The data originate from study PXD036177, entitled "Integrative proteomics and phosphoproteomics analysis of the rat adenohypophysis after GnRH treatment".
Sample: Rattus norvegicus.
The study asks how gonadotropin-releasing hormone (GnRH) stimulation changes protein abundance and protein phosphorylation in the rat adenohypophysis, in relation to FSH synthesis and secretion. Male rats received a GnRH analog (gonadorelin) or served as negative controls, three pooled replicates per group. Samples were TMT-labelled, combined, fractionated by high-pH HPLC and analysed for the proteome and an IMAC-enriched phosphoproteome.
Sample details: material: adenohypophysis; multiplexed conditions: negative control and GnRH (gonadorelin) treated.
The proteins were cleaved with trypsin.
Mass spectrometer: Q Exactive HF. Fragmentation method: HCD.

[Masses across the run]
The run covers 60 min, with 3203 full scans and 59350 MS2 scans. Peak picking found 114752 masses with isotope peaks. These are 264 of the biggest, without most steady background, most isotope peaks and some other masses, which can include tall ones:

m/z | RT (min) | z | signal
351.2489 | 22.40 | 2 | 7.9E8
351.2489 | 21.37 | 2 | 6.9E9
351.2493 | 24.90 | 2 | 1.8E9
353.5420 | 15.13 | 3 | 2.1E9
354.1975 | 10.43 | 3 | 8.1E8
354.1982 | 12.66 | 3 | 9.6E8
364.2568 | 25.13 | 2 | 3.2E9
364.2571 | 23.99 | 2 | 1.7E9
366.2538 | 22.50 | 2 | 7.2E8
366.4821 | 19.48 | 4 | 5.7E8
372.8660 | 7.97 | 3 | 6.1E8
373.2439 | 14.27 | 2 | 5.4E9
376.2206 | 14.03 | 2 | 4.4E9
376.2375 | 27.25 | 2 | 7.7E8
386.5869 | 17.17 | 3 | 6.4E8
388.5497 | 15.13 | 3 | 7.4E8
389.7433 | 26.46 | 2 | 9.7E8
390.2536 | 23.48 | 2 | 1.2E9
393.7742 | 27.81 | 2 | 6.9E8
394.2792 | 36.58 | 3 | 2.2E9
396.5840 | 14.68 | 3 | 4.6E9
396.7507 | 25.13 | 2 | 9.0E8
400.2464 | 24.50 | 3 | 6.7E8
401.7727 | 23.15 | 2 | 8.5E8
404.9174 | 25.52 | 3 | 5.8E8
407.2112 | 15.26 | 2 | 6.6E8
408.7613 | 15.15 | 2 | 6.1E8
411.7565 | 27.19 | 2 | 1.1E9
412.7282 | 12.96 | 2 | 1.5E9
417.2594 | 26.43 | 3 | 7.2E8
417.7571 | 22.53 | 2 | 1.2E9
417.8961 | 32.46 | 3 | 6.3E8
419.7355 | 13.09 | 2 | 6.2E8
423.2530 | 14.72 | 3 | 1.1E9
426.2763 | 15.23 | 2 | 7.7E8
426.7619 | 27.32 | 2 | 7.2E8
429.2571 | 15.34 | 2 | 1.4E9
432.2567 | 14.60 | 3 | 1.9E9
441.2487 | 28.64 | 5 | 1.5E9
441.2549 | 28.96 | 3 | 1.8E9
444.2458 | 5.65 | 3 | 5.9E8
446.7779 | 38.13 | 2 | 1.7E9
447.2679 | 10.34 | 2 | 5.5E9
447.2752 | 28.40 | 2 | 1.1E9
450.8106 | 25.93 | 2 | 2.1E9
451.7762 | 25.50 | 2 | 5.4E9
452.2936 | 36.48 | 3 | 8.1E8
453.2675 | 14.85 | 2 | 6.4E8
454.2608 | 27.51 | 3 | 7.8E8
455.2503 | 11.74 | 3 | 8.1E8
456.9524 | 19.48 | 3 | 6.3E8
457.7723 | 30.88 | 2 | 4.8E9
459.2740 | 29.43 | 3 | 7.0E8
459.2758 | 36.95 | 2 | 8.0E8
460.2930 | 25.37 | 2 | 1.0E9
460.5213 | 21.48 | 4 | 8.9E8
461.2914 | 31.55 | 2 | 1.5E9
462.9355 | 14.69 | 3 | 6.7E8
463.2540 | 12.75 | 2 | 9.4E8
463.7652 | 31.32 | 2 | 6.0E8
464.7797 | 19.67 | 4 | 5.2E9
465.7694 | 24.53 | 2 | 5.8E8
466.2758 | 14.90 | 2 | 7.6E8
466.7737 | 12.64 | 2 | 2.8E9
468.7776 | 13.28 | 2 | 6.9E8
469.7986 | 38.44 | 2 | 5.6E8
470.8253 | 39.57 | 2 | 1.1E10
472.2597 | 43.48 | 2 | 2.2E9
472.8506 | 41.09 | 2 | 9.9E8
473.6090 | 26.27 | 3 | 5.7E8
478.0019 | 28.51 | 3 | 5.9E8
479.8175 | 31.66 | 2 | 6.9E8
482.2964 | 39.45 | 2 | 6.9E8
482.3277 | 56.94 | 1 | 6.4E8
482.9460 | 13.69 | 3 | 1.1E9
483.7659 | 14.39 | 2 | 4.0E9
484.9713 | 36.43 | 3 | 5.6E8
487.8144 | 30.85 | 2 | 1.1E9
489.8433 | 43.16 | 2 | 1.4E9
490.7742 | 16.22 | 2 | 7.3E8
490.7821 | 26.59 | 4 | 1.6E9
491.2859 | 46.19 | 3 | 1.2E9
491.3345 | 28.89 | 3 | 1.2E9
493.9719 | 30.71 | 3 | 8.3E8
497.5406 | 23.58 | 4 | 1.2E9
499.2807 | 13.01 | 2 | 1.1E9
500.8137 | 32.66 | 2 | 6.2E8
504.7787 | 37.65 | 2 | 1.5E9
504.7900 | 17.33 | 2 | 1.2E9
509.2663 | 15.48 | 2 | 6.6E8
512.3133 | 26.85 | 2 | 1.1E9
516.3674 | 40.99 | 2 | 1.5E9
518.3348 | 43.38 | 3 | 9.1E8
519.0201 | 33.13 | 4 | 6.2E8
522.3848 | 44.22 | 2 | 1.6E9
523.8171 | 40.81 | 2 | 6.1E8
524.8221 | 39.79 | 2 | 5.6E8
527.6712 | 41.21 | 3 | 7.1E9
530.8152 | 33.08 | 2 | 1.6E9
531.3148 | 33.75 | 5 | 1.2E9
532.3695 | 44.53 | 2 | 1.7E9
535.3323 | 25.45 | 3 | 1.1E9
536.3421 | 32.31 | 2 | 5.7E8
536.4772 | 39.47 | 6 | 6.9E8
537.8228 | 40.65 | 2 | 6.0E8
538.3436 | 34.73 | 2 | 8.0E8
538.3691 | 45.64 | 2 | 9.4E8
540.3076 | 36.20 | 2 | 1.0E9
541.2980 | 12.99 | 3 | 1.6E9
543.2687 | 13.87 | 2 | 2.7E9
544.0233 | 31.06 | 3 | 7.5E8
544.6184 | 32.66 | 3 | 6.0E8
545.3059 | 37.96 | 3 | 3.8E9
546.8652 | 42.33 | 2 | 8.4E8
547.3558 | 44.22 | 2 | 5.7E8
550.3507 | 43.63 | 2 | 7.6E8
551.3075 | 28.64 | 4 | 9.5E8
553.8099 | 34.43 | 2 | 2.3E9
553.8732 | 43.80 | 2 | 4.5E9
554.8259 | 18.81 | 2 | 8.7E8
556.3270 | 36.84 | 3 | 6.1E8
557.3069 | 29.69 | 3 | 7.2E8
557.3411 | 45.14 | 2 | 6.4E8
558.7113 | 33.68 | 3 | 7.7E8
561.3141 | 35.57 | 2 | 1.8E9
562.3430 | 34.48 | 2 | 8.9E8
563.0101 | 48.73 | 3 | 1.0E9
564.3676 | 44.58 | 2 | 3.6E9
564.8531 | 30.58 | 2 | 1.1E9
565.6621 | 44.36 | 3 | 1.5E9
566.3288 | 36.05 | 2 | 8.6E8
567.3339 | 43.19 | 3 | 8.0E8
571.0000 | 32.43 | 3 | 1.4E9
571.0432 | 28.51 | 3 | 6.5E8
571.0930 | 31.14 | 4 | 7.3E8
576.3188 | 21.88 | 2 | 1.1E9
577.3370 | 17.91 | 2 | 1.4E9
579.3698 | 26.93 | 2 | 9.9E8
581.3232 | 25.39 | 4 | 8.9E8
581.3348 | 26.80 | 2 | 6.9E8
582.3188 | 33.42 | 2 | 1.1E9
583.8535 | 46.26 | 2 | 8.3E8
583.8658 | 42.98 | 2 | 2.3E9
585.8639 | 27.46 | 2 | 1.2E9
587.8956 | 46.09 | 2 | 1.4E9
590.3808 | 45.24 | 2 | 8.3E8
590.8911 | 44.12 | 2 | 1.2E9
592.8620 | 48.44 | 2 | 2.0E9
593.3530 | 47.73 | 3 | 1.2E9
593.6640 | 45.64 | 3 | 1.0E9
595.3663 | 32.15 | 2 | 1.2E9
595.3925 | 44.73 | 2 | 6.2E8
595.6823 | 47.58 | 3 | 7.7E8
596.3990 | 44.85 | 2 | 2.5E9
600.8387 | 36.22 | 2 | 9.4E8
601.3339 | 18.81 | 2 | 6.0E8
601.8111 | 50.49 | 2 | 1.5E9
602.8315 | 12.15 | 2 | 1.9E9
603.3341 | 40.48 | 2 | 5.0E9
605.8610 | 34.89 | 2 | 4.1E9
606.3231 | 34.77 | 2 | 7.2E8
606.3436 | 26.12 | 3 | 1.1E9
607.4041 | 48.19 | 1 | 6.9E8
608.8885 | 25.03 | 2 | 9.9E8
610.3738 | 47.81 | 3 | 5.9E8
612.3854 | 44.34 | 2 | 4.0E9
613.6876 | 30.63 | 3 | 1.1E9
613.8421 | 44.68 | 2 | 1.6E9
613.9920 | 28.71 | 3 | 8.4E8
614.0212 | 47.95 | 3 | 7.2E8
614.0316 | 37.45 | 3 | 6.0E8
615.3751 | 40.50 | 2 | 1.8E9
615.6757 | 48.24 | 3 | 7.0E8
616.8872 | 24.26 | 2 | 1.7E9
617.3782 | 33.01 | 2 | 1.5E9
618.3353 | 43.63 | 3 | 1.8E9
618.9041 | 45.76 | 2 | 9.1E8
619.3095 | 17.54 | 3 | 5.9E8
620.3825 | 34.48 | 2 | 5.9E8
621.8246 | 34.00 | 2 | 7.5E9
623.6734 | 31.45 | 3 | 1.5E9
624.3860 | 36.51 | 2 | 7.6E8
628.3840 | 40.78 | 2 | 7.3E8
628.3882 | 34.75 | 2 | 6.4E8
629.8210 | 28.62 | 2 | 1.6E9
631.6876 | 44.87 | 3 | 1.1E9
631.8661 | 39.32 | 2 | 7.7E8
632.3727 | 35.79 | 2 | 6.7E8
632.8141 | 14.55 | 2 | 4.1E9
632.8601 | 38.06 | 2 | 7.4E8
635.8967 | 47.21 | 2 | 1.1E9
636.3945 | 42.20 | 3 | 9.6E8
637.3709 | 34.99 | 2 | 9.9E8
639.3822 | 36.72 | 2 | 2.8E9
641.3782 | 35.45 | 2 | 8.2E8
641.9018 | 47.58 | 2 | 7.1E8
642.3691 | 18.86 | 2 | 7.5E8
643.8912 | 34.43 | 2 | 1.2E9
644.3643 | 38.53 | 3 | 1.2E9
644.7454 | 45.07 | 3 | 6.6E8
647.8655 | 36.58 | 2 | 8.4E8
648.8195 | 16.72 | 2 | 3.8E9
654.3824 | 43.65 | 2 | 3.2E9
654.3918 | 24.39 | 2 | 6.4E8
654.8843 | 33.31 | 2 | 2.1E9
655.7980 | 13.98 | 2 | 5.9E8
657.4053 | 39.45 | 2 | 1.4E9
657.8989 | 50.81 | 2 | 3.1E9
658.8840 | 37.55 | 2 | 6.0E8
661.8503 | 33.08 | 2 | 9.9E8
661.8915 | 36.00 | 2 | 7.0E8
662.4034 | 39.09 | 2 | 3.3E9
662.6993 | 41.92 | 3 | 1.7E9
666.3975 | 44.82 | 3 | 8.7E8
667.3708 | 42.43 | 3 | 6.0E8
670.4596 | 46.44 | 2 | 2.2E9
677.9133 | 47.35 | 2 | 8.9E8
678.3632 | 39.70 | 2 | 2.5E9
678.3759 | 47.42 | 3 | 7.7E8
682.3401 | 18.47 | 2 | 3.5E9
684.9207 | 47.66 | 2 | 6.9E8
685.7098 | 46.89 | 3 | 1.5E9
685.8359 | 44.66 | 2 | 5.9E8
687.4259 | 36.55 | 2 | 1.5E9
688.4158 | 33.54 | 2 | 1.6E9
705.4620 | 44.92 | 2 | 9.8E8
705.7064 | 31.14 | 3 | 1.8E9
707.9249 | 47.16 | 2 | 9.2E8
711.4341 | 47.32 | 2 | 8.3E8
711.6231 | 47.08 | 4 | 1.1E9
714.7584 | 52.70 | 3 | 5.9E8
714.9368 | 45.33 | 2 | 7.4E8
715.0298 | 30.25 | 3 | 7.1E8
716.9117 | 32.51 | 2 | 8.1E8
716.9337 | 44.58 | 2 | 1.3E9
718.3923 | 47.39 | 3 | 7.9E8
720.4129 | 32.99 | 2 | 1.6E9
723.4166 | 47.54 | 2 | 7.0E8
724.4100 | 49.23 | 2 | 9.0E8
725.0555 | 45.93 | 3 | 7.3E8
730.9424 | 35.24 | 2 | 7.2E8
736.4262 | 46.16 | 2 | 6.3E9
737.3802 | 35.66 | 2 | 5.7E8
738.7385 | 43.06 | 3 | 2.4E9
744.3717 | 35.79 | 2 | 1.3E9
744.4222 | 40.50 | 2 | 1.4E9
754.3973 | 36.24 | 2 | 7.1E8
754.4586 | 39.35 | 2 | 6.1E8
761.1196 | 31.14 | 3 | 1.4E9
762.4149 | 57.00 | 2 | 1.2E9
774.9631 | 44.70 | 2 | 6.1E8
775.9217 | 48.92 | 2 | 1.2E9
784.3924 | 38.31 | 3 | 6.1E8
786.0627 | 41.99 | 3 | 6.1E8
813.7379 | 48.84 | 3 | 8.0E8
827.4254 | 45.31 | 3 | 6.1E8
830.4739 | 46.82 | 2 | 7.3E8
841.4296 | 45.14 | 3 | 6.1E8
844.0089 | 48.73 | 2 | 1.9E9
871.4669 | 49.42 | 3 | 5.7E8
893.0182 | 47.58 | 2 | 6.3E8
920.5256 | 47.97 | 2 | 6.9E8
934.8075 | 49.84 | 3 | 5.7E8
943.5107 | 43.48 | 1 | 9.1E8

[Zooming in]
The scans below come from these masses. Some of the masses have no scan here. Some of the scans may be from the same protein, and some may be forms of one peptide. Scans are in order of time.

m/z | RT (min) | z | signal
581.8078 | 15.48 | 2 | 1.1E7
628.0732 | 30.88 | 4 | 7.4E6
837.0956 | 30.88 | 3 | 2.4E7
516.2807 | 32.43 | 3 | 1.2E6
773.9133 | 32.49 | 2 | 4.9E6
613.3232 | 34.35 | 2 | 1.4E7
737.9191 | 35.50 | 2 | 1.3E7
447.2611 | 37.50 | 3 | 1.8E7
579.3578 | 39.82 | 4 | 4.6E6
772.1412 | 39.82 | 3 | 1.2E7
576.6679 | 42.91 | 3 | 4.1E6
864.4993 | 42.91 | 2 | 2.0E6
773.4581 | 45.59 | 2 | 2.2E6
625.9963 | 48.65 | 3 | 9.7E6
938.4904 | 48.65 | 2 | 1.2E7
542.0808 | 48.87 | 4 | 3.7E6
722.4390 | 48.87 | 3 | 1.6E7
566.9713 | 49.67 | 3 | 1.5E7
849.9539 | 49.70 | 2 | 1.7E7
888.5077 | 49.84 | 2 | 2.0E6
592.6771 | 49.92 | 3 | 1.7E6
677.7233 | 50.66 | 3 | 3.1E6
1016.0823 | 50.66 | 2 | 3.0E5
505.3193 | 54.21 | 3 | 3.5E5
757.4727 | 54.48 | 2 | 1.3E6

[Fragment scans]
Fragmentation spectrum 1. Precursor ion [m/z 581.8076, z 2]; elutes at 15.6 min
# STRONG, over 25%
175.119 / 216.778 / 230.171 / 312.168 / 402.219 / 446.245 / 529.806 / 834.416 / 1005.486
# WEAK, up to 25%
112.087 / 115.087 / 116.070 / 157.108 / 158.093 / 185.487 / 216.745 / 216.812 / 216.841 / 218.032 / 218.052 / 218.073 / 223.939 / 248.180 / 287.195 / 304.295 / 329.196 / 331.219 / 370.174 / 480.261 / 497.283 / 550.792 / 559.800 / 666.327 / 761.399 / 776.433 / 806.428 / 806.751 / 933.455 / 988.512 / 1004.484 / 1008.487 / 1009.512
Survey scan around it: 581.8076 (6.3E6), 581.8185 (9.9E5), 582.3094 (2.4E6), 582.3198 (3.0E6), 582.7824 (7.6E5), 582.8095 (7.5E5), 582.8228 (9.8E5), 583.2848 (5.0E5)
Best hit: (tmt)-GDYTPAPGR (fairly high)
Annotated peaks:
- y1, 175.119
- y3, 329.196
- y5, 497.283
- y7, 761.399
- b1, 287.195
- b2, 402.219
- b4, 666.327
- b6, 834.416
- b8, 988.512
- y1-18, 157.108
- y1-17, 158.093
- y3-17, 312.168
- y5-17, 480.261
- a6, 806.428
- R-17 immonium, 112.087
- intact tag, 230.171

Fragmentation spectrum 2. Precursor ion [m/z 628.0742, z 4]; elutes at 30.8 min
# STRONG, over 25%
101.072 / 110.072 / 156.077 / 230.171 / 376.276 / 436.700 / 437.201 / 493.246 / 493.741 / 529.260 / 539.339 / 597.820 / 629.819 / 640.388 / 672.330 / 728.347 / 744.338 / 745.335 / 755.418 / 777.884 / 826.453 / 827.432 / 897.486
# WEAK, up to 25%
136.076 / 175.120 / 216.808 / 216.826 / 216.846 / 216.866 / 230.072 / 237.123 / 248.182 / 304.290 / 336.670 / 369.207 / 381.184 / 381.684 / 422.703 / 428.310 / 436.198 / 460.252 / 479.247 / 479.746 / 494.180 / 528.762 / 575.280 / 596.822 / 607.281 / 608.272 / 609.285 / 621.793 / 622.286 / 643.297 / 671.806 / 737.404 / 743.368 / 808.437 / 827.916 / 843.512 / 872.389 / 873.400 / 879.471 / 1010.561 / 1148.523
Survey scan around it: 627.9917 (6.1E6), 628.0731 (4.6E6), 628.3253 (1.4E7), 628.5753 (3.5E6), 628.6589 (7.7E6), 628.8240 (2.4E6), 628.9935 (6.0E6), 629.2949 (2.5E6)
Best hit: (tmt)-SGC(cam)QQAASEHGLVVIAPDTSPR (fairly high)
Annotated peaks:
- y1, 175.120
- y4, 460.252
- y5, 575.280
- y6, 672.330
- y6^2, 336.670
- y7, 743.368
- b9, 1148.523
- b10^2, 643.297
- b11^2, 671.806
- b12^2, 728.347
- b13^2, 777.884
- Q immonium, 101.072
- H immonium, 110.072
- intact tag, 230.171

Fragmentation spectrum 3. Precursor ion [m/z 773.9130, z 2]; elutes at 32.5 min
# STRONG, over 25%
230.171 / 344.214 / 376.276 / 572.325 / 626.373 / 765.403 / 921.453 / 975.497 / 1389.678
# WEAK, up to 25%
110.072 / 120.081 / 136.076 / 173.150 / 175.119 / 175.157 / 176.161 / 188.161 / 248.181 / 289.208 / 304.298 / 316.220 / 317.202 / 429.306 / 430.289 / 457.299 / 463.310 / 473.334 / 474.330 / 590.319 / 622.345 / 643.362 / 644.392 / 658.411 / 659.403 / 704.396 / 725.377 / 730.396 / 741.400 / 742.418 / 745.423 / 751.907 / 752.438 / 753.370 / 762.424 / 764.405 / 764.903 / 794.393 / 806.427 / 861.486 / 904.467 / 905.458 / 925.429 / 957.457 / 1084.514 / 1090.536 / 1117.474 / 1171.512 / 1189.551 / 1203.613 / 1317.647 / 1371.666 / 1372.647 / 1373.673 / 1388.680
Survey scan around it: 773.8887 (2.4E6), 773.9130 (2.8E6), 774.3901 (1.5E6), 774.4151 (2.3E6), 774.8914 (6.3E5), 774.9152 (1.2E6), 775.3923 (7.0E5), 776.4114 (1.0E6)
Best hit: (tmt)-NLDAYDYSK(tmt) (high)
Annotated peaks:
- y1, 376.276
- y2, 463.310
- y3, 626.373
- y4, 741.400
- y5, 904.467
- y6, 975.497
- y7, 1090.536
- y8, 1203.613
- b1, 344.214
- b2, 457.299
- b3, 572.325
- b4, 643.362
- b5, 806.427
- b6, 921.453
- b7, 1084.514
- a1, 316.220
- a2, 429.306
- precursor-18^2, 764.903
- precursor-17^2, 765.403
- Y immonium, 136.076
- intact tag, 230.171

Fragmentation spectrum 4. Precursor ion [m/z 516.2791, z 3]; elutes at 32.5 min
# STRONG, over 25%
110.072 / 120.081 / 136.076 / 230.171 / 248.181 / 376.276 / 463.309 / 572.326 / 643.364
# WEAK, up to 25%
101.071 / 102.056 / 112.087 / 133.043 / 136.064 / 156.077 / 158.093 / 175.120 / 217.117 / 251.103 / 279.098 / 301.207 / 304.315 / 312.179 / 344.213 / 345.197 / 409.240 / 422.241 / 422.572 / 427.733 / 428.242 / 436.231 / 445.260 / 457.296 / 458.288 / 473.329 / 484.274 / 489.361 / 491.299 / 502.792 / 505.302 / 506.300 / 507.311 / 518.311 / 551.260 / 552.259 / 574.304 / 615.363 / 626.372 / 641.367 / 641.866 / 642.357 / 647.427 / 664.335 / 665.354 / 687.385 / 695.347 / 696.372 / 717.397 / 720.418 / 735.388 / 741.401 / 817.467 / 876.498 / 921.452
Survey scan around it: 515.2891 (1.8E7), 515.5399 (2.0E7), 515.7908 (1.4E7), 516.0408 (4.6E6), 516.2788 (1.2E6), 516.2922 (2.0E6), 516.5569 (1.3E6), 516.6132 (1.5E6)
The same neutral mass as scan 3, in a different charge state and at about the same time. The peaks in common include that scan's b2, b3, b4, b6, y1, y2, y3 and y4.
Best hit: (tmt)-NLDAYDYSK(tmt) (high)
Annotated peaks:
- y1, 376.276
- y2, 463.309
- y3, 626.372
- y4, 741.401
- b1, 344.213
- b2, 457.296
- b3, 572.326
- b4, 643.364
- b6, 921.452
- a4, 615.363
- Y immonium, 136.076
- intact tag, 230.171

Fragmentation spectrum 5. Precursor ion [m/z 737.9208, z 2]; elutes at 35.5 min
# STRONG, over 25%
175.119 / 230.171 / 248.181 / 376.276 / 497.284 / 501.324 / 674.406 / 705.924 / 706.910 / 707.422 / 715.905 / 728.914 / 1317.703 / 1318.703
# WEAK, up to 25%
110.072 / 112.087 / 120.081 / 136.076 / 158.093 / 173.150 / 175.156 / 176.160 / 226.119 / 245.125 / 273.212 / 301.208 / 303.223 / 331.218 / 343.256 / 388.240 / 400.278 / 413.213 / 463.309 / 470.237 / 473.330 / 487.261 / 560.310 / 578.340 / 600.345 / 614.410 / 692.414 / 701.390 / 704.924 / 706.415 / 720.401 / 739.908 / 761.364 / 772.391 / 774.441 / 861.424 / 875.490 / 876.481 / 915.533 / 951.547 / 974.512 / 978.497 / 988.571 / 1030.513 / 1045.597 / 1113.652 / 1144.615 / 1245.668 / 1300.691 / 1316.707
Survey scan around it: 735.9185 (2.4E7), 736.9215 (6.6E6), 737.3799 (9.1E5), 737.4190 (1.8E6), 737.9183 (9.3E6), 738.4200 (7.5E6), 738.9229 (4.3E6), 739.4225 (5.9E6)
Best hit: (tmt)-AVC(cam)PDLVDK(tmt) (medium)
Annotated peaks:
- y1, 376.276
- y6, 915.533
- b1, 301.208
- b2, 400.278
- b3, 560.310
- b5, 772.391
- a1, 273.212
- precursor-18^2, 728.914
- intact tag, 230.171

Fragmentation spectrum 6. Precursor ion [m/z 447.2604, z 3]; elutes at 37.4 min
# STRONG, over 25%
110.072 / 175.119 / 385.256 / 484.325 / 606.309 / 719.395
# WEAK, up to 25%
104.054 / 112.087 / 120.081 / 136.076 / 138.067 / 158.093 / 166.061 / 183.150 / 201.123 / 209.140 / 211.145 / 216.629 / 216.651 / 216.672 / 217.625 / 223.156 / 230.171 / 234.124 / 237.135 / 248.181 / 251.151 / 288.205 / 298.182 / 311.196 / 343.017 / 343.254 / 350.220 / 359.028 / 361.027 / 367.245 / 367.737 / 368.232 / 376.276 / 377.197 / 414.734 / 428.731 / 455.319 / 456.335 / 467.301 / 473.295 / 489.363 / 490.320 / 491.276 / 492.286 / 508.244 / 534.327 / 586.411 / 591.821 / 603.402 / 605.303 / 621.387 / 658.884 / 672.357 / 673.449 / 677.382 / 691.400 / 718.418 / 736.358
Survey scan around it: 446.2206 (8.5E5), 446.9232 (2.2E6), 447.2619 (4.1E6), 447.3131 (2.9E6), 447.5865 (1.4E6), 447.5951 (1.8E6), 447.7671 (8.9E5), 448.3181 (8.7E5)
Best hit: (tmt)-FNDIHVPIR (high)
Annotated peaks:
- y1, 175.119
- y2, 288.205
- y3, 385.256
- y4, 484.325
- y5, 621.387
- y5^2, 311.196
- y6^2, 367.737
- b3, 606.309
- b4, 719.395
- b5^2, 428.731
- y1-17, 158.093
- y3-18, 367.245
- y3-17, 368.232
- y4-17, 467.301
- a4, 691.400
- PI-28 internal, 183.150
- HV-28 internal, 209.140
- PI internal, 211.145
- IH-28 internal, 223.156
- HV internal, 237.135
- IH internal, 251.151
- IHV internal, 350.220
- H immonium, 110.072
- R-17 immonium, 112.087
- F immonium, 120.081
- intact tag, 230.171

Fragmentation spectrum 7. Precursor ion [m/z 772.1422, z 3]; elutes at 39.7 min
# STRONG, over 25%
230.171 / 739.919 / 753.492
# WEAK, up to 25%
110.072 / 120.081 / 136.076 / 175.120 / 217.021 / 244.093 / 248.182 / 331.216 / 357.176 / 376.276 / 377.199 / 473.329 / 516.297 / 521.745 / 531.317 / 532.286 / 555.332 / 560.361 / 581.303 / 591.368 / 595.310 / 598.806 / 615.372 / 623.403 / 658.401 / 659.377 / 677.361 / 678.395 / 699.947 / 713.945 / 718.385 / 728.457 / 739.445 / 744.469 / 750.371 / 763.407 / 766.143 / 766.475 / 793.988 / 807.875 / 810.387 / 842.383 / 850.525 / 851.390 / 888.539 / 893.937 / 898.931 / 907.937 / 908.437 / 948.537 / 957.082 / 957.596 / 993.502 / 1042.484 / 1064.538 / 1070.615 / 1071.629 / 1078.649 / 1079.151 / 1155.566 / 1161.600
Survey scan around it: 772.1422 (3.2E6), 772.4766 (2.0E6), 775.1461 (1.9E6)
Best hit: (tmt)-TANVLGAVNK(tmt)PLSSAGK(tmt) (high)
Annotated peaks:
- y1, 376.276
- y4, 591.368
- y5, 678.395
- y7, 888.539
- y8^2, 623.403
- y12^2, 793.988
- y13^2, 850.525
- y15^2, 957.082
- b1, 331.216
- b3, 516.297
- b4, 615.372
- b5, 728.457
- b10^2, 713.945
- precursor-18^3, 766.143
- precursor-17^3, 766.475
- intact tag, 230.171

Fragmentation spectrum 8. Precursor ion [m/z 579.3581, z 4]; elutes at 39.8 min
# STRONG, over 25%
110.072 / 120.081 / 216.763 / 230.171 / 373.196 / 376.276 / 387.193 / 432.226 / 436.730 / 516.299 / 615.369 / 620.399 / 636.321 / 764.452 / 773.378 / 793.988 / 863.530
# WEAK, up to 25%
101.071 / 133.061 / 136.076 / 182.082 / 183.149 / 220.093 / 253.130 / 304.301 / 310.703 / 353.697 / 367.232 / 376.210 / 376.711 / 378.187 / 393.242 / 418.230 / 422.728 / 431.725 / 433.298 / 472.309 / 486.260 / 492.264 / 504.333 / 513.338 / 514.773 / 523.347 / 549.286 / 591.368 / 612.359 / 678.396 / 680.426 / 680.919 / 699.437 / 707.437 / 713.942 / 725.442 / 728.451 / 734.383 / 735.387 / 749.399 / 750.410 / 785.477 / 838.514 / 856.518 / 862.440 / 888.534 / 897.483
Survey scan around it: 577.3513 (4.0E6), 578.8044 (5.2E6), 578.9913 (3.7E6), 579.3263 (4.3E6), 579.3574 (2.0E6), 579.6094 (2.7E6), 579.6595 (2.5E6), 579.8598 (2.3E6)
The same neutral mass as scan 7, at another charge and at about the same time. Recurring here: scan 7's b4, b5, b10^2, y1, y4, y5, y7 and y12^2.
Best hit: (tmt)-TANVLGAVNK(tmt)PLSSAGK(tmt) (high)
Annotated peaks:
- y1, 376.276
- y2, 433.298
- y3, 504.333
- y4, 591.368
- y5, 678.396
- y7, 888.534
- y9^2, 680.426
- y12^2, 793.988
- b3, 516.299
- b4, 615.369
- b5, 728.451
- b6, 785.477
- b7, 856.518
- b10^2, 713.942
- intact tag, 230.171

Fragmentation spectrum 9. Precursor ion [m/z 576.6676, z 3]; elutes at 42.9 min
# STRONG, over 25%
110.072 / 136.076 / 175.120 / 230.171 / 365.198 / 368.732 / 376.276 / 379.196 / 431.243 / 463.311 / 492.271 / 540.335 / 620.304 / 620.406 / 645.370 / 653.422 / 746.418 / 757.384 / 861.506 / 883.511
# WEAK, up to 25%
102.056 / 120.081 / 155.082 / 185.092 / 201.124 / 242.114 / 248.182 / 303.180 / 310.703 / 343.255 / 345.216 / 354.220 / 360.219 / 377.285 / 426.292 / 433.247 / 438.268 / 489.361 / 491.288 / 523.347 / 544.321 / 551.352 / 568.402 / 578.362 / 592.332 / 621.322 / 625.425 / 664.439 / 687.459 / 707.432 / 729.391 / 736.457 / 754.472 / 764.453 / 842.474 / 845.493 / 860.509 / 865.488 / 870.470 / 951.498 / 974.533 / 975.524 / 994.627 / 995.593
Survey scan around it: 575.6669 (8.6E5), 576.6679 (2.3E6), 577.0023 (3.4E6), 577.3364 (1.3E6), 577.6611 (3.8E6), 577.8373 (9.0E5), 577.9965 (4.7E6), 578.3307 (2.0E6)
Best hit: (tmt)-PVNLTEVTTLQQR (high)
Annotated peaks:
- y1, 175.120
- y2, 303.180
- y3, 431.243
- y4, 544.321
- y5, 645.370
- y6, 746.418
- y7, 845.493
- y8, 974.533
- b2, 426.292
- b3, 540.335
- b4, 653.422
- b5, 754.472
- b6, 883.511
- y6-17, 729.391
- y6-17^2, 365.198
- b5-18, 736.457
- a4, 625.425
- E immonium, 102.056
- intact tag, 230.171

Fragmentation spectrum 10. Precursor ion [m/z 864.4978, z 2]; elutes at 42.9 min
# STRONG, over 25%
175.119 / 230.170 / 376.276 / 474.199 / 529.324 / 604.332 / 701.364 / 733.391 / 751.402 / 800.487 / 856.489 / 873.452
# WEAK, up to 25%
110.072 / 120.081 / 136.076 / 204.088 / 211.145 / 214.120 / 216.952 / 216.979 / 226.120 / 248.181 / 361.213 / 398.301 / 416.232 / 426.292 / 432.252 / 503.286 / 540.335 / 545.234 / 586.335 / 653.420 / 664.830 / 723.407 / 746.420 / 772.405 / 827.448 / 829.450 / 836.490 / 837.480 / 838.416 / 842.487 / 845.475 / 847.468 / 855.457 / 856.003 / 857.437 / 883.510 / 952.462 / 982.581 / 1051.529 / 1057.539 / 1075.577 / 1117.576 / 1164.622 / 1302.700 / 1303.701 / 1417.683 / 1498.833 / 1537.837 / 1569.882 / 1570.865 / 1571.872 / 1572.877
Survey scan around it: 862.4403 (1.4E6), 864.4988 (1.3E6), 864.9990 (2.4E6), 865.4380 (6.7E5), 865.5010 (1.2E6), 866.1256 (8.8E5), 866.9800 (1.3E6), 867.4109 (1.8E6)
The same neutral mass as scan 9, at another charge and at about the same time. The peaks in common include that scan's b2, b3, b4, b6, y1 and y6.
Best hit: (tmt)-PVNLTEVTTLQQR (medium)
Annotated peaks:
- y1, 175.119
- y6, 746.420
- y9, 1075.577
- y11, 1302.700
- b2, 426.292
- b3, 540.335
- b4, 653.420
- b6, 883.510
- b7, 982.581
- a2, 398.301
- intact tag, 230.170
- y11 iso1, 1303.701

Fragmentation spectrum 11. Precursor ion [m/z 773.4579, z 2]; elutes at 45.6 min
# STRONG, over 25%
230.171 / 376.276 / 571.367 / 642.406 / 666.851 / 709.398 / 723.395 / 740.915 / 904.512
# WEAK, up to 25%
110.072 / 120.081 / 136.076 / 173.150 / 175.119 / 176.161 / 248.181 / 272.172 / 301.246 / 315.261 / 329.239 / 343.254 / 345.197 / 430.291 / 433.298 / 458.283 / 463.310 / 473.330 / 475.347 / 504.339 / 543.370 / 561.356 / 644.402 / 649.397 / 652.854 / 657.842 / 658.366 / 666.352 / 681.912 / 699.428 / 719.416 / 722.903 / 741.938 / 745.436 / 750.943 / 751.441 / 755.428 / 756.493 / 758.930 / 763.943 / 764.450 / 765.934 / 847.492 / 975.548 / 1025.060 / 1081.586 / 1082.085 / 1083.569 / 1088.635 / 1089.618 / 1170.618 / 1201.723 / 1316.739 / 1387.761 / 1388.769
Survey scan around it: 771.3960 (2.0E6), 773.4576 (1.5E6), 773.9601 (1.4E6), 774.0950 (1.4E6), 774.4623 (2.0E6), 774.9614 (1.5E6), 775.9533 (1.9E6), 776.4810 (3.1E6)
Best hit: (tmt)-DLLAGPTWSK(tmt) (high)
Annotated peaks:
- y1, 376.276
- y2, 463.310
- y3, 649.397
- y5, 847.492
- y6, 904.512
- y7, 975.548
- y8, 1088.635
- y9, 1201.723
- b1, 345.197
- b2, 458.283
- b3, 571.367
- b4, 642.406
- b5, 699.428
- a2, 430.291
- a3, 543.370
- precursor-18^2, 764.450
- intact tag, 230.171

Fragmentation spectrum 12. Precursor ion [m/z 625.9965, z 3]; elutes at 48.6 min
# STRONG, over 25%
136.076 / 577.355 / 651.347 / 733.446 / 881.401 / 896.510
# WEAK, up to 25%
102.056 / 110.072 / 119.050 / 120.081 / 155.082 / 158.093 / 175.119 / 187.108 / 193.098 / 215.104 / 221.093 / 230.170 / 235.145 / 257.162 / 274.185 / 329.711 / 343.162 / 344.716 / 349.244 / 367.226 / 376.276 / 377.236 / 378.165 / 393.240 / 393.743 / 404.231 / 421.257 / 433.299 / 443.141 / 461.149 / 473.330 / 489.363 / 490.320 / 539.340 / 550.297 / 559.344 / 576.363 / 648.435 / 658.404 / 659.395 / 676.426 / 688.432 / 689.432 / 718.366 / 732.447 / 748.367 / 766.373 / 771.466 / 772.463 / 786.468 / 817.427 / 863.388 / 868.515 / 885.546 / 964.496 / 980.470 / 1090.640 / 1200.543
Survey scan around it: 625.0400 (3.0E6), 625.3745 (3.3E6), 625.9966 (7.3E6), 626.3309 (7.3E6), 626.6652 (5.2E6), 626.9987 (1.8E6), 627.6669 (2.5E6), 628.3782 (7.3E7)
Best hit: (tmt)-FISVGYVDDTEFVR (high)
Annotated peaks:
- y1, 175.119
- y2, 274.185
- y3, 421.257
- y4, 550.297
- y5, 651.347
- y6, 766.373
- y7, 881.401
- y8, 980.470
- y10, 1200.543
- b1, 377.236
- b2, 490.320
- b3, 577.355
- b4, 676.426
- b5, 733.446
- b6, 896.510
- y1-17, 158.093
- y2-17, 257.162
- y3-17, 404.231
- y6-18, 748.367
- y7-18, 863.388
- b3-18, 559.344
- a1, 349.244
- a6, 868.515
- SV internal, 187.108
- GY-28 internal, 193.098
- VD internal, 215.104
- GY internal, 221.093
- YVD internal, 378.165
- DDTE internal, 461.149
- E immonium, 102.056
- F immonium, 120.081
- Y immonium, 136.076
- intact tag, 230.170

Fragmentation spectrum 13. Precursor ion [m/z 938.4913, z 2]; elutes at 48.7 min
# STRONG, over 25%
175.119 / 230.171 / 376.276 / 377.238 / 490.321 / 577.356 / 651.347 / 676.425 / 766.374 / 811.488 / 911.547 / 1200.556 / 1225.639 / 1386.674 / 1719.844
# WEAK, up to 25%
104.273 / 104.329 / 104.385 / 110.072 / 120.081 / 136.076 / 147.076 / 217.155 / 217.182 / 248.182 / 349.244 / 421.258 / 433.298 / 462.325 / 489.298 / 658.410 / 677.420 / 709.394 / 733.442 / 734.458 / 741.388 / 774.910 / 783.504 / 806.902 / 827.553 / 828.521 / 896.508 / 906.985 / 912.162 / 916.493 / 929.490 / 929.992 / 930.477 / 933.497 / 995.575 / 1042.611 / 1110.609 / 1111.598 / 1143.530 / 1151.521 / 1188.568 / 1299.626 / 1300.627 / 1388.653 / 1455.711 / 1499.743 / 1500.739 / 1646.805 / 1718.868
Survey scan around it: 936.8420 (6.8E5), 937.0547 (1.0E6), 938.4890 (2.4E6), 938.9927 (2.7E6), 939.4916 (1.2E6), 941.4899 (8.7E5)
The same neutral mass as scan 12, at another charge and at about the same time. The peaks in common include scan 12's b4, b5, b6, y1, y3, y5, y6 and y10.
Best hit: (tmt)-FISVGYVDDTEFVR (high)
Annotated peaks:
- y1, 175.119
- y3, 421.258
- y5, 651.347
- y6, 766.374
- y9, 1143.530
- y10, 1200.556
- y11, 1299.626
- y12, 1386.674
- y13, 1499.743
- b1, 377.238
- b2, 490.321
- b3, 577.356
- b4, 676.425
- b5, 733.442
- b6, 896.508
- b7, 995.575
- b8, 1110.609
- b9, 1225.639
- b11, 1455.711
- b4-18, 658.410
- a1, 349.244
- a2, 462.325
- precursor-18^2, 929.490
- F immonium, 120.081
- Y immonium, 136.076
- intact tag, 230.171
- precursor-18^2 iso1, 929.992
- y11 iso1, 1300.627
- y13 iso1, 1500.739

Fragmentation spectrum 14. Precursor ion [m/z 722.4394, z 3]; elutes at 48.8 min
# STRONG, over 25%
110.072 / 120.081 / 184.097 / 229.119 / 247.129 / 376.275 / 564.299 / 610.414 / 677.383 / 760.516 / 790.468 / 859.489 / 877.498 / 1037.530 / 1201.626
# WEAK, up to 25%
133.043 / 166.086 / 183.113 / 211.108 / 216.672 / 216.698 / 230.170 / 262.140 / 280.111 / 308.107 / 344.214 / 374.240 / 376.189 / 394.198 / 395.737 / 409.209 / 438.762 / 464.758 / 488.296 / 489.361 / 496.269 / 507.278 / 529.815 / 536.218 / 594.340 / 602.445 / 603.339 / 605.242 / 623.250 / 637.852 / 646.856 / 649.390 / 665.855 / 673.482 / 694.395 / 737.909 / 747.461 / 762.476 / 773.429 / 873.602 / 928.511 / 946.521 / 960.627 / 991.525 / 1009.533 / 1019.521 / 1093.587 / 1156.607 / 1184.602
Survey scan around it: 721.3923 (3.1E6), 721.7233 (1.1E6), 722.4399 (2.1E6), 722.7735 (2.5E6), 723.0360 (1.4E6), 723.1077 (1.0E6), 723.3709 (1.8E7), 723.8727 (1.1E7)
Best hit: (tmt)-IAPVHIDTESISALIK(tmt) (high)
Annotated peaks:
- y1, 376.275
- y2, 489.361
- y3, 602.445
- y4, 673.482
- y5, 760.516
- y6, 873.602
- y7, 960.627
- b4, 610.414
- b5^2, 374.240
- b7^2, 488.296
- b9^2, 603.339
- b10^2, 646.856
- b8-18^2, 529.815
- b9-18^2, 594.340
- b10-18^2, 637.852
- b11-18^2, 694.395
- b12-18^2, 737.909
- b13-18^2, 773.429
- H immonium, 110.072
- intact tag, 230.170

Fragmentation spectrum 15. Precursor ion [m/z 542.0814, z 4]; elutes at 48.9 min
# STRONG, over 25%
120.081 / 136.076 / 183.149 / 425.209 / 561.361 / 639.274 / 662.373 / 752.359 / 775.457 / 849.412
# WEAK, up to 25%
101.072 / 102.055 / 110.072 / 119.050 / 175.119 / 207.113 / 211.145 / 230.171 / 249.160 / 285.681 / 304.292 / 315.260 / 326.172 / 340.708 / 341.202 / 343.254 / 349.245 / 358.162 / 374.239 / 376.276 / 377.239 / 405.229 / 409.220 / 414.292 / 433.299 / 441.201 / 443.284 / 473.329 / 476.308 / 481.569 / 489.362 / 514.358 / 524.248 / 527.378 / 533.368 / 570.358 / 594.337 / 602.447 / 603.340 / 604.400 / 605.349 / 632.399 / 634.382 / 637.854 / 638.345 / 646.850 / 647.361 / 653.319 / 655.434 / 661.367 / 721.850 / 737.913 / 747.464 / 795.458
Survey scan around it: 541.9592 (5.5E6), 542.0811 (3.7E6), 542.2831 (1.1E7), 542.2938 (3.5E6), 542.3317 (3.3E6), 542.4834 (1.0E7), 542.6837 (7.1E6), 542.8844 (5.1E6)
Same neutral mass as scan 14, in a different charge state and at about the same time. Shared peaks include that scan's b5^2, b9^2, b10^2, y1, y2 and y3.
Best hit: (tmt)-IAPVHIDTESISALIK(tmt) (high)
Annotated peaks:
- y1, 376.276
- y2, 489.362
- y3, 602.447
- b1, 343.254
- b2, 414.292
- b5^2, 374.239
- b9^2, 603.340
- b10^2, 646.850
- b9-18^2, 594.337
- b10-18^2, 637.854
- b12-18^2, 737.913
- a1, 315.260
- E immonium, 102.055
- H immonium, 110.072
- intact tag, 230.171
Another precursor seems to contribute: (tmt)-LAFAYLEDLHSEFDEQHGK(tmt) [z=5] - y2 433.299, b3 561.361, y3 570.358, b4 632.399, b5 795.458

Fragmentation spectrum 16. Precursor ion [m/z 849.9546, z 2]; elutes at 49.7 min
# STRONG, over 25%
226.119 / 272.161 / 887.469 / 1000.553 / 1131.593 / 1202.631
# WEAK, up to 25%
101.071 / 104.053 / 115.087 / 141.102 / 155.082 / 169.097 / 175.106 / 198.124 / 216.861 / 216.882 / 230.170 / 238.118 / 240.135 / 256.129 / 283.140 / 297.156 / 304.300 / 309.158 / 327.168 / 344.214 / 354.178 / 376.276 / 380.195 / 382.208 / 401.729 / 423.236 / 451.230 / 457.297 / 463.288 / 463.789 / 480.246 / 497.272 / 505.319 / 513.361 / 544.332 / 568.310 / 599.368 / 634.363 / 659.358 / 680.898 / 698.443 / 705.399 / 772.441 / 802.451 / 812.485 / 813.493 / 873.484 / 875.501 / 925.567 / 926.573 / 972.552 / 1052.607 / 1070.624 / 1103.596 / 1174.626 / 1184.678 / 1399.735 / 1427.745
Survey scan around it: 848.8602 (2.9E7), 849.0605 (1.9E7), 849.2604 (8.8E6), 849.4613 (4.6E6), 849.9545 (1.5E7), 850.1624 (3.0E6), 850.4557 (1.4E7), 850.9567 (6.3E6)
Best hit: (tmt)-NLSDIDLMAPQPGV (high)
Annotated peaks:
- y2, 175.106
- y3, 272.161
- y5, 497.272
- y6, 568.310
- b1, 344.214
- b2, 457.297
- b3, 544.332
- b4, 659.358
- b5, 772.441
- b6, 887.469
- b7, 1000.553
- b8, 1131.593
- b9, 1202.631
- b11, 1427.745
- y4-18, 382.208
- y5-17, 480.246
- a7, 972.552
- a8, 1103.596
- AP-28 internal, 141.102
- PG internal, 155.082
- AP internal, 169.097
- PQ-28 internal, 198.124
- PQ internal, 226.119
- QPG internal, 283.140
- APQ internal, 297.156
- PQPG internal, 380.195
- Q immonium, 101.071
- M immonium, 104.053
- intact tag, 230.170

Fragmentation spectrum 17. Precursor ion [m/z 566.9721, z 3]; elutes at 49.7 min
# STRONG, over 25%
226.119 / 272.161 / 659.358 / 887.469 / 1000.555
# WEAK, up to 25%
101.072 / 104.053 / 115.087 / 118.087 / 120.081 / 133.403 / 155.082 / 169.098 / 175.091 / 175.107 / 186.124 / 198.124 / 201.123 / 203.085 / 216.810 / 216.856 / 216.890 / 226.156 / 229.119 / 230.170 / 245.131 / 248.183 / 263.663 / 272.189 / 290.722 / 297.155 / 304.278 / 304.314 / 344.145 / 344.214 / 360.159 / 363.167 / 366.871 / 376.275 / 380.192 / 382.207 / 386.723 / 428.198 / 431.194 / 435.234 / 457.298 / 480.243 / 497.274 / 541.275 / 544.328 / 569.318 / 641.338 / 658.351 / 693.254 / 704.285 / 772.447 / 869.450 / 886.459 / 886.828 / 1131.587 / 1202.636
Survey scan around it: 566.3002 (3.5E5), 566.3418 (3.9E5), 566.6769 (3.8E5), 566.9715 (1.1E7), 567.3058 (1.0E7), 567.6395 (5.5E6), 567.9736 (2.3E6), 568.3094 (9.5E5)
Same neutral mass as scan 16, at another charge and at about the same time. Recurring here: that scan's b5, b6, b7, b8, b9, y2, y3 and y5.
Best hit: (tmt)-NLSDIDLMAPQPGV (high)
Annotated peaks:
- y1, 118.087
- y2, 175.107
- y3, 272.161
- y5, 497.274
- b1, 344.214
- b2, 457.298
- b3, 544.328
- b4, 659.358
- b5, 772.447
- b6, 887.469
- b7, 1000.555
- b8, 1131.587
- b9, 1202.636
- y4-18, 382.207
- y5-17, 480.243
- b6-18, 869.450
- PG internal, 155.082
- AP internal, 169.098
- MA-28 internal, 175.091
- PQ-28 internal, 198.124
- LS internal, 201.123
- MA internal, 203.085
- PQ internal, 226.119
- DI internal, 229.119
- LM internal, 245.131
- APQ internal, 297.155
- DID internal, 344.145
- DLM internal, 360.159
- PQPG internal, 380.192
- MAPQ internal, 428.198
- DLMA internal, 431.194
- Q immonium, 101.072
- M immonium, 104.053
- intact tag, 230.170

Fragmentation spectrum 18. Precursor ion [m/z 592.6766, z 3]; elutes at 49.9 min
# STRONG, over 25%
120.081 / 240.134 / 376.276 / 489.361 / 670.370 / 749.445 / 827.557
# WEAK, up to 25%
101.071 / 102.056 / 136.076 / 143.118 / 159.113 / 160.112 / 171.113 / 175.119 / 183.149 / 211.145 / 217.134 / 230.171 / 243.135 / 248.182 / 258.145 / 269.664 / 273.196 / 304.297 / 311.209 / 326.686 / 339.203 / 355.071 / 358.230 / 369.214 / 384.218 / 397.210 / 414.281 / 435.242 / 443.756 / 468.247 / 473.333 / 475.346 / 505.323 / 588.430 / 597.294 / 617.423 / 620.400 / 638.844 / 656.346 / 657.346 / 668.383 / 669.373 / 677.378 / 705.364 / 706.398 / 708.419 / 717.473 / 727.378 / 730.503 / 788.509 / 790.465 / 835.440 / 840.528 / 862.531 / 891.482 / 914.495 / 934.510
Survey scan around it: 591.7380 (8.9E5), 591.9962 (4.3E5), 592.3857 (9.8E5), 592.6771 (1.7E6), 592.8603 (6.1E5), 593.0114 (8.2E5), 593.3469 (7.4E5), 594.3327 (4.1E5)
Best hit: (tmt)-QPTNPFLEMIK(tmt) (high)
Annotated peaks:
- y1, 376.276
- y2, 489.361
- y3, 620.400
- y4, 749.445
- y5, 862.531
- b1, 358.230
- b4, 670.370
- b6, 914.495
- Q immonium, 101.071
- E immonium, 102.056
- F immonium, 120.081
- intact tag, 230.171

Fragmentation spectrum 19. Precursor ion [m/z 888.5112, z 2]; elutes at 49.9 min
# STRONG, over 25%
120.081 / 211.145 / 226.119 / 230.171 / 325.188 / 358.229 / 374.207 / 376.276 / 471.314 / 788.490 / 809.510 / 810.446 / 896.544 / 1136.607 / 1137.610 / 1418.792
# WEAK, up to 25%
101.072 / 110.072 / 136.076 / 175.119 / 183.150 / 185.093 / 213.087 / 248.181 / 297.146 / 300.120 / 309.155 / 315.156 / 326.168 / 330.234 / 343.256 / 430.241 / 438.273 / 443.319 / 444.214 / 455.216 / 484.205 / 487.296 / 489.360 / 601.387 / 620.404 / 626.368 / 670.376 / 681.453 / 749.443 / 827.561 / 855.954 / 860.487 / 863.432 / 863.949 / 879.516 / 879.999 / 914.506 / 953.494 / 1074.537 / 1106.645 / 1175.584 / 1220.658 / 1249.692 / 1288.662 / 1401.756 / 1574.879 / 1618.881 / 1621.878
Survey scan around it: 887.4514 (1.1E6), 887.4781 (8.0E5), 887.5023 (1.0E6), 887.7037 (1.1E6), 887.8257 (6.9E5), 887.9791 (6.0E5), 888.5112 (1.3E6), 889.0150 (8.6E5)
The same neutral mass as scan 18, in a different charge state and at about the same time. Shared peaks include that scan's b1, b4, y1, y2, y3 and y4.
Best hit: (tmt)-QPTNPFLEMIK(tmt) (high)
Annotated peaks:
- y1, 376.276
- y2, 489.360
- y3, 620.404
- y4, 749.443
- y7, 1106.645
- y10, 1418.792
- b1, 358.229
- b4, 670.376
- y10-17, 1401.756
- a1, 330.234
- precursor-17^2, 879.999
- Q immonium, 101.072
- F immonium, 120.081
- intact tag, 230.171
Another precursor seems to contribute: (tmt)-QIPLQSPDLEFGSGFQPQVLPTQPSPVAPSR [z=4] - y1 175.119, y4 430.241, b2 471.314, b4 681.453, b5 809.510, y8 810.446, b6 896.544, y11 1136.607, y12 1249.692

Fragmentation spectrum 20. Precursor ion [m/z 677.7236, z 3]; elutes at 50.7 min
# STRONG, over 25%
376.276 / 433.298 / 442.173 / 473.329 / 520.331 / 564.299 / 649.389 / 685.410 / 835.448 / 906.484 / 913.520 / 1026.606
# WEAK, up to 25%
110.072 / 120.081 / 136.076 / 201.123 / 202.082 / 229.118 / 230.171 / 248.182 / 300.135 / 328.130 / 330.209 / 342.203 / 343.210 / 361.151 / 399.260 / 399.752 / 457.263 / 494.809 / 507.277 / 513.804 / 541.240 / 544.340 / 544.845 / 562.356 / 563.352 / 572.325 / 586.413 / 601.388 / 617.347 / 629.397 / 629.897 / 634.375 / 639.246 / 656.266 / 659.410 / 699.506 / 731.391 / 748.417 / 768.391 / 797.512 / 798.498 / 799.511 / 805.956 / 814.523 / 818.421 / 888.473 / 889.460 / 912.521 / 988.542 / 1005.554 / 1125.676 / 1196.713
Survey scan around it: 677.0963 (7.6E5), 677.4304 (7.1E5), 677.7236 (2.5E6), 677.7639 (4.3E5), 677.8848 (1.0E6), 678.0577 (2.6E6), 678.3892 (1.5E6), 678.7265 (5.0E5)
Best hit: (tmt)-VNELLDLVASNNSGK(tmt) (high)
Annotated peaks:
- y1, 376.276
- y2, 433.298
- y3, 520.331
- y4, 634.375
- y5, 748.417
- y6, 835.448
- y7, 906.484
- y8, 1005.554
- b3, 572.325
- b4, 685.410
- b5, 798.498
- b6, 913.520
- b7, 1026.606
- b8, 1125.676
- b9, 1196.713
- y5-17, 731.391
- y6-17, 818.421
- y7-18, 888.473
- y7-17, 889.460
- LD-28 internal, 201.123
- SN internal, 202.082
- LD internal, 229.118
- LLD internal, 342.203
- intact tag, 230.171

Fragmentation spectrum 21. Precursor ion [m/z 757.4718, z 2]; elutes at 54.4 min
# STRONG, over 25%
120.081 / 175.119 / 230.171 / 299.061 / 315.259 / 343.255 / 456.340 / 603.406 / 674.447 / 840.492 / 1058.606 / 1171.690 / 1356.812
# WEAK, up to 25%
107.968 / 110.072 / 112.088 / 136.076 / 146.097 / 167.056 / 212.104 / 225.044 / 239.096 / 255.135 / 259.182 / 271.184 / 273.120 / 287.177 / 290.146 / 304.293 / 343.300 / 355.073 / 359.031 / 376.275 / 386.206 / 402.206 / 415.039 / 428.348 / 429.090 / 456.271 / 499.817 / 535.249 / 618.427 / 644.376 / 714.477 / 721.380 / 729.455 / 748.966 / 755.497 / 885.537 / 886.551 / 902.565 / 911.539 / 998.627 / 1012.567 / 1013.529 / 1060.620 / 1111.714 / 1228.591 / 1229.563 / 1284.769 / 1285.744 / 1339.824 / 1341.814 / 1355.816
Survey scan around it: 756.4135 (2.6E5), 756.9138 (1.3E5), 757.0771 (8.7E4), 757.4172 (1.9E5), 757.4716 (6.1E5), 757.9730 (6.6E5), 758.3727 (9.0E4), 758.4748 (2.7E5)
Best hit: (tmt)-LLFAPNLLLDR (high)
Annotated peaks:
- y1, 175.119
- y2, 290.146
- y7, 840.492
- y8, 911.539
- y8^2, 456.271
- y9, 1058.606
- y10, 1171.690
- b1, 343.255
- b2, 456.340
- b3, 603.406
- b4, 674.447
- b6, 885.537
- b7, 998.627
- b8, 1111.714
- b10, 1339.824
- y2-17, 273.120
- y3-17, 386.206
- a1, 315.259
- a2, 428.348
- precursor-17^2, 748.966
- PN internal, 212.104
- R-17 immonium, 112.088
- F immonium, 120.081
- intact tag, 230.171

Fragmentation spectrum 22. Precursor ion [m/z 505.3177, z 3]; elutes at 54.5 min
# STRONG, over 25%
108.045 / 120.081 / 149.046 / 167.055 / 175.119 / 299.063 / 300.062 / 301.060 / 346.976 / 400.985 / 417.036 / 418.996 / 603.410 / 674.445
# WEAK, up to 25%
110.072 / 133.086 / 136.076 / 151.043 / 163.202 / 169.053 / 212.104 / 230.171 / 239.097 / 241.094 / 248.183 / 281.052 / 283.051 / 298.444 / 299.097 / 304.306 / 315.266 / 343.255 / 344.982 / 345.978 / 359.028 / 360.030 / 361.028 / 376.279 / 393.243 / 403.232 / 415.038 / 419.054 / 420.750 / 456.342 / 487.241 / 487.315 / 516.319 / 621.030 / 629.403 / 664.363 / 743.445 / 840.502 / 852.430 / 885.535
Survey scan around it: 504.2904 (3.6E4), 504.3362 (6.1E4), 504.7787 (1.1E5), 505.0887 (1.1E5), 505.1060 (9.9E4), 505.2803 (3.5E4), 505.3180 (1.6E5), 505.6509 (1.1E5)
The same neutral mass as scan 21, in a different charge state and at about the same time. Recurring here: scan 21's b1, b2, b3, b4, b6, y1 and y7.
Best hit: (tmt)-LLFAPNLLLDR (high)
Annotated peaks:
- y1, 175.119
- y3, 403.232
- y4, 516.319
- y5, 629.403
- y6, 743.445
- y7, 840.502
- y7^2, 420.750
- b1, 343.255
- b2, 456.342
- b3, 603.410
- b4, 674.445
- b6, 885.535
- a1, 315.266
- F immonium, 120.081
- intact tag, 230.171

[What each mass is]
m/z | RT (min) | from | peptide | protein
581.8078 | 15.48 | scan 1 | (tmt)-GDYTPAPGR | Rat MHC class I cell surface antigen mRNA (Q31265)
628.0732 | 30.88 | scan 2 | (tmt)-SGC(cam)QQAASEHGLVVIAPDTSPR | Esd
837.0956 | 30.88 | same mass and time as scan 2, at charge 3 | (tmt)-SGC(cam)QQAASEHGLVVIAPDTSPR | Esd
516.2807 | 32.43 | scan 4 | (tmt)-NLDAYDYSK(tmt) | Ankzf1
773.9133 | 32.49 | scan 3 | (tmt)-NLDAYDYSK(tmt) | Ankzf1
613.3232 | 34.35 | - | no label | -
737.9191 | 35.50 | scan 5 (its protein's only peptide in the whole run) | (tmt)-AVC(cam)PDLVDK(tmt) (uncertain) | Dedd, if the peptide is right (rests on one peptide)
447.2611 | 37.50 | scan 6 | (tmt)-FNDIHVPIR | Pds5b
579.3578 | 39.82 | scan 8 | (tmt)-TANVLGAVNK(tmt)PLSSAGK(tmt) | Pds5b
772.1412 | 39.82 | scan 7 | (tmt)-TANVLGAVNK(tmt)PLSSAGK(tmt) | Pds5b
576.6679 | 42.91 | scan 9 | (tmt)-PVNLTEVTTLQQR | Dctn4
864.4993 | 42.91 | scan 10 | (tmt)-PVNLTEVTTLQQR (uncertain) | Dctn4, if the peptide is right
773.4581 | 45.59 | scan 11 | (tmt)-DLLAGPTWSK(tmt) | Ankzf1
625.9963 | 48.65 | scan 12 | (tmt)-FISVGYVDDTEFVR | Rat MHC class I cell surface antigen mRNA (Q31265)
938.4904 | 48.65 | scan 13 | (tmt)-FISVGYVDDTEFVR | Rat MHC class I cell surface antigen mRNA (Q31265)
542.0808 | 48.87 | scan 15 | (tmt)-IAPVHIDTESISALIK(tmt) | Pds5b
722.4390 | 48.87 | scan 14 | (tmt)-IAPVHIDTESISALIK(tmt) | Pds5b
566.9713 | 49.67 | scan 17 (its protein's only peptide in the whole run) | (tmt)-NLSDIDLMAPQPGV | Tomm6 (rests on one peptide)
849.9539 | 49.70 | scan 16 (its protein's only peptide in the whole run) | (tmt)-NLSDIDLMAPQPGV | Tomm6 (rests on one peptide)
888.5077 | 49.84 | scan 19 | (tmt)-QPTNPFLEMIK(tmt) | Pds5b
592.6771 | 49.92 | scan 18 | (tmt)-QPTNPFLEMIK(tmt) | Pds5b
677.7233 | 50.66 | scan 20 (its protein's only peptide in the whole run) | (tmt)-VNELLDLVASNNSGK(tmt) | Lig4 (rests on one peptide)
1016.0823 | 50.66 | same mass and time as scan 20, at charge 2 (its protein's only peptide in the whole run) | (tmt)-VNELLDLVASNNSGK(tmt) | Lig4 (rests on one peptide)
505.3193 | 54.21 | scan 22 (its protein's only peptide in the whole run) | (tmt)-LLFAPNLLLDR | Esr1 (rests on one peptide)
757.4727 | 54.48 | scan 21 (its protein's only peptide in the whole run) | (tmt)-LLFAPNLLLDR | Esr1 (rests on one peptide)

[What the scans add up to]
- Scans 1, 12 and 13: 2 peptides of Rat MHC class I cell surface antigen mRNA (Q31265). These scans cover residues 42-55 and 349-357 of its 377 residues.
- Scans 3, 4 and 11: 2 peptides of tRNA endonuclease ANKZF1 (Ankzf1, Q66H85). These scans cover residues 275-284 and 587-595 of its 722 residues.
- Scans 6, 7, 8, 14, 15, 18 and 19: 4 peptides of Sister chromatid cohesion protein PDS5 homolog B (Pds5b, Q6TRW4). These scans cover residues 322-330, 592-602, 608-623 and 1127-1143 of its 1447 residues.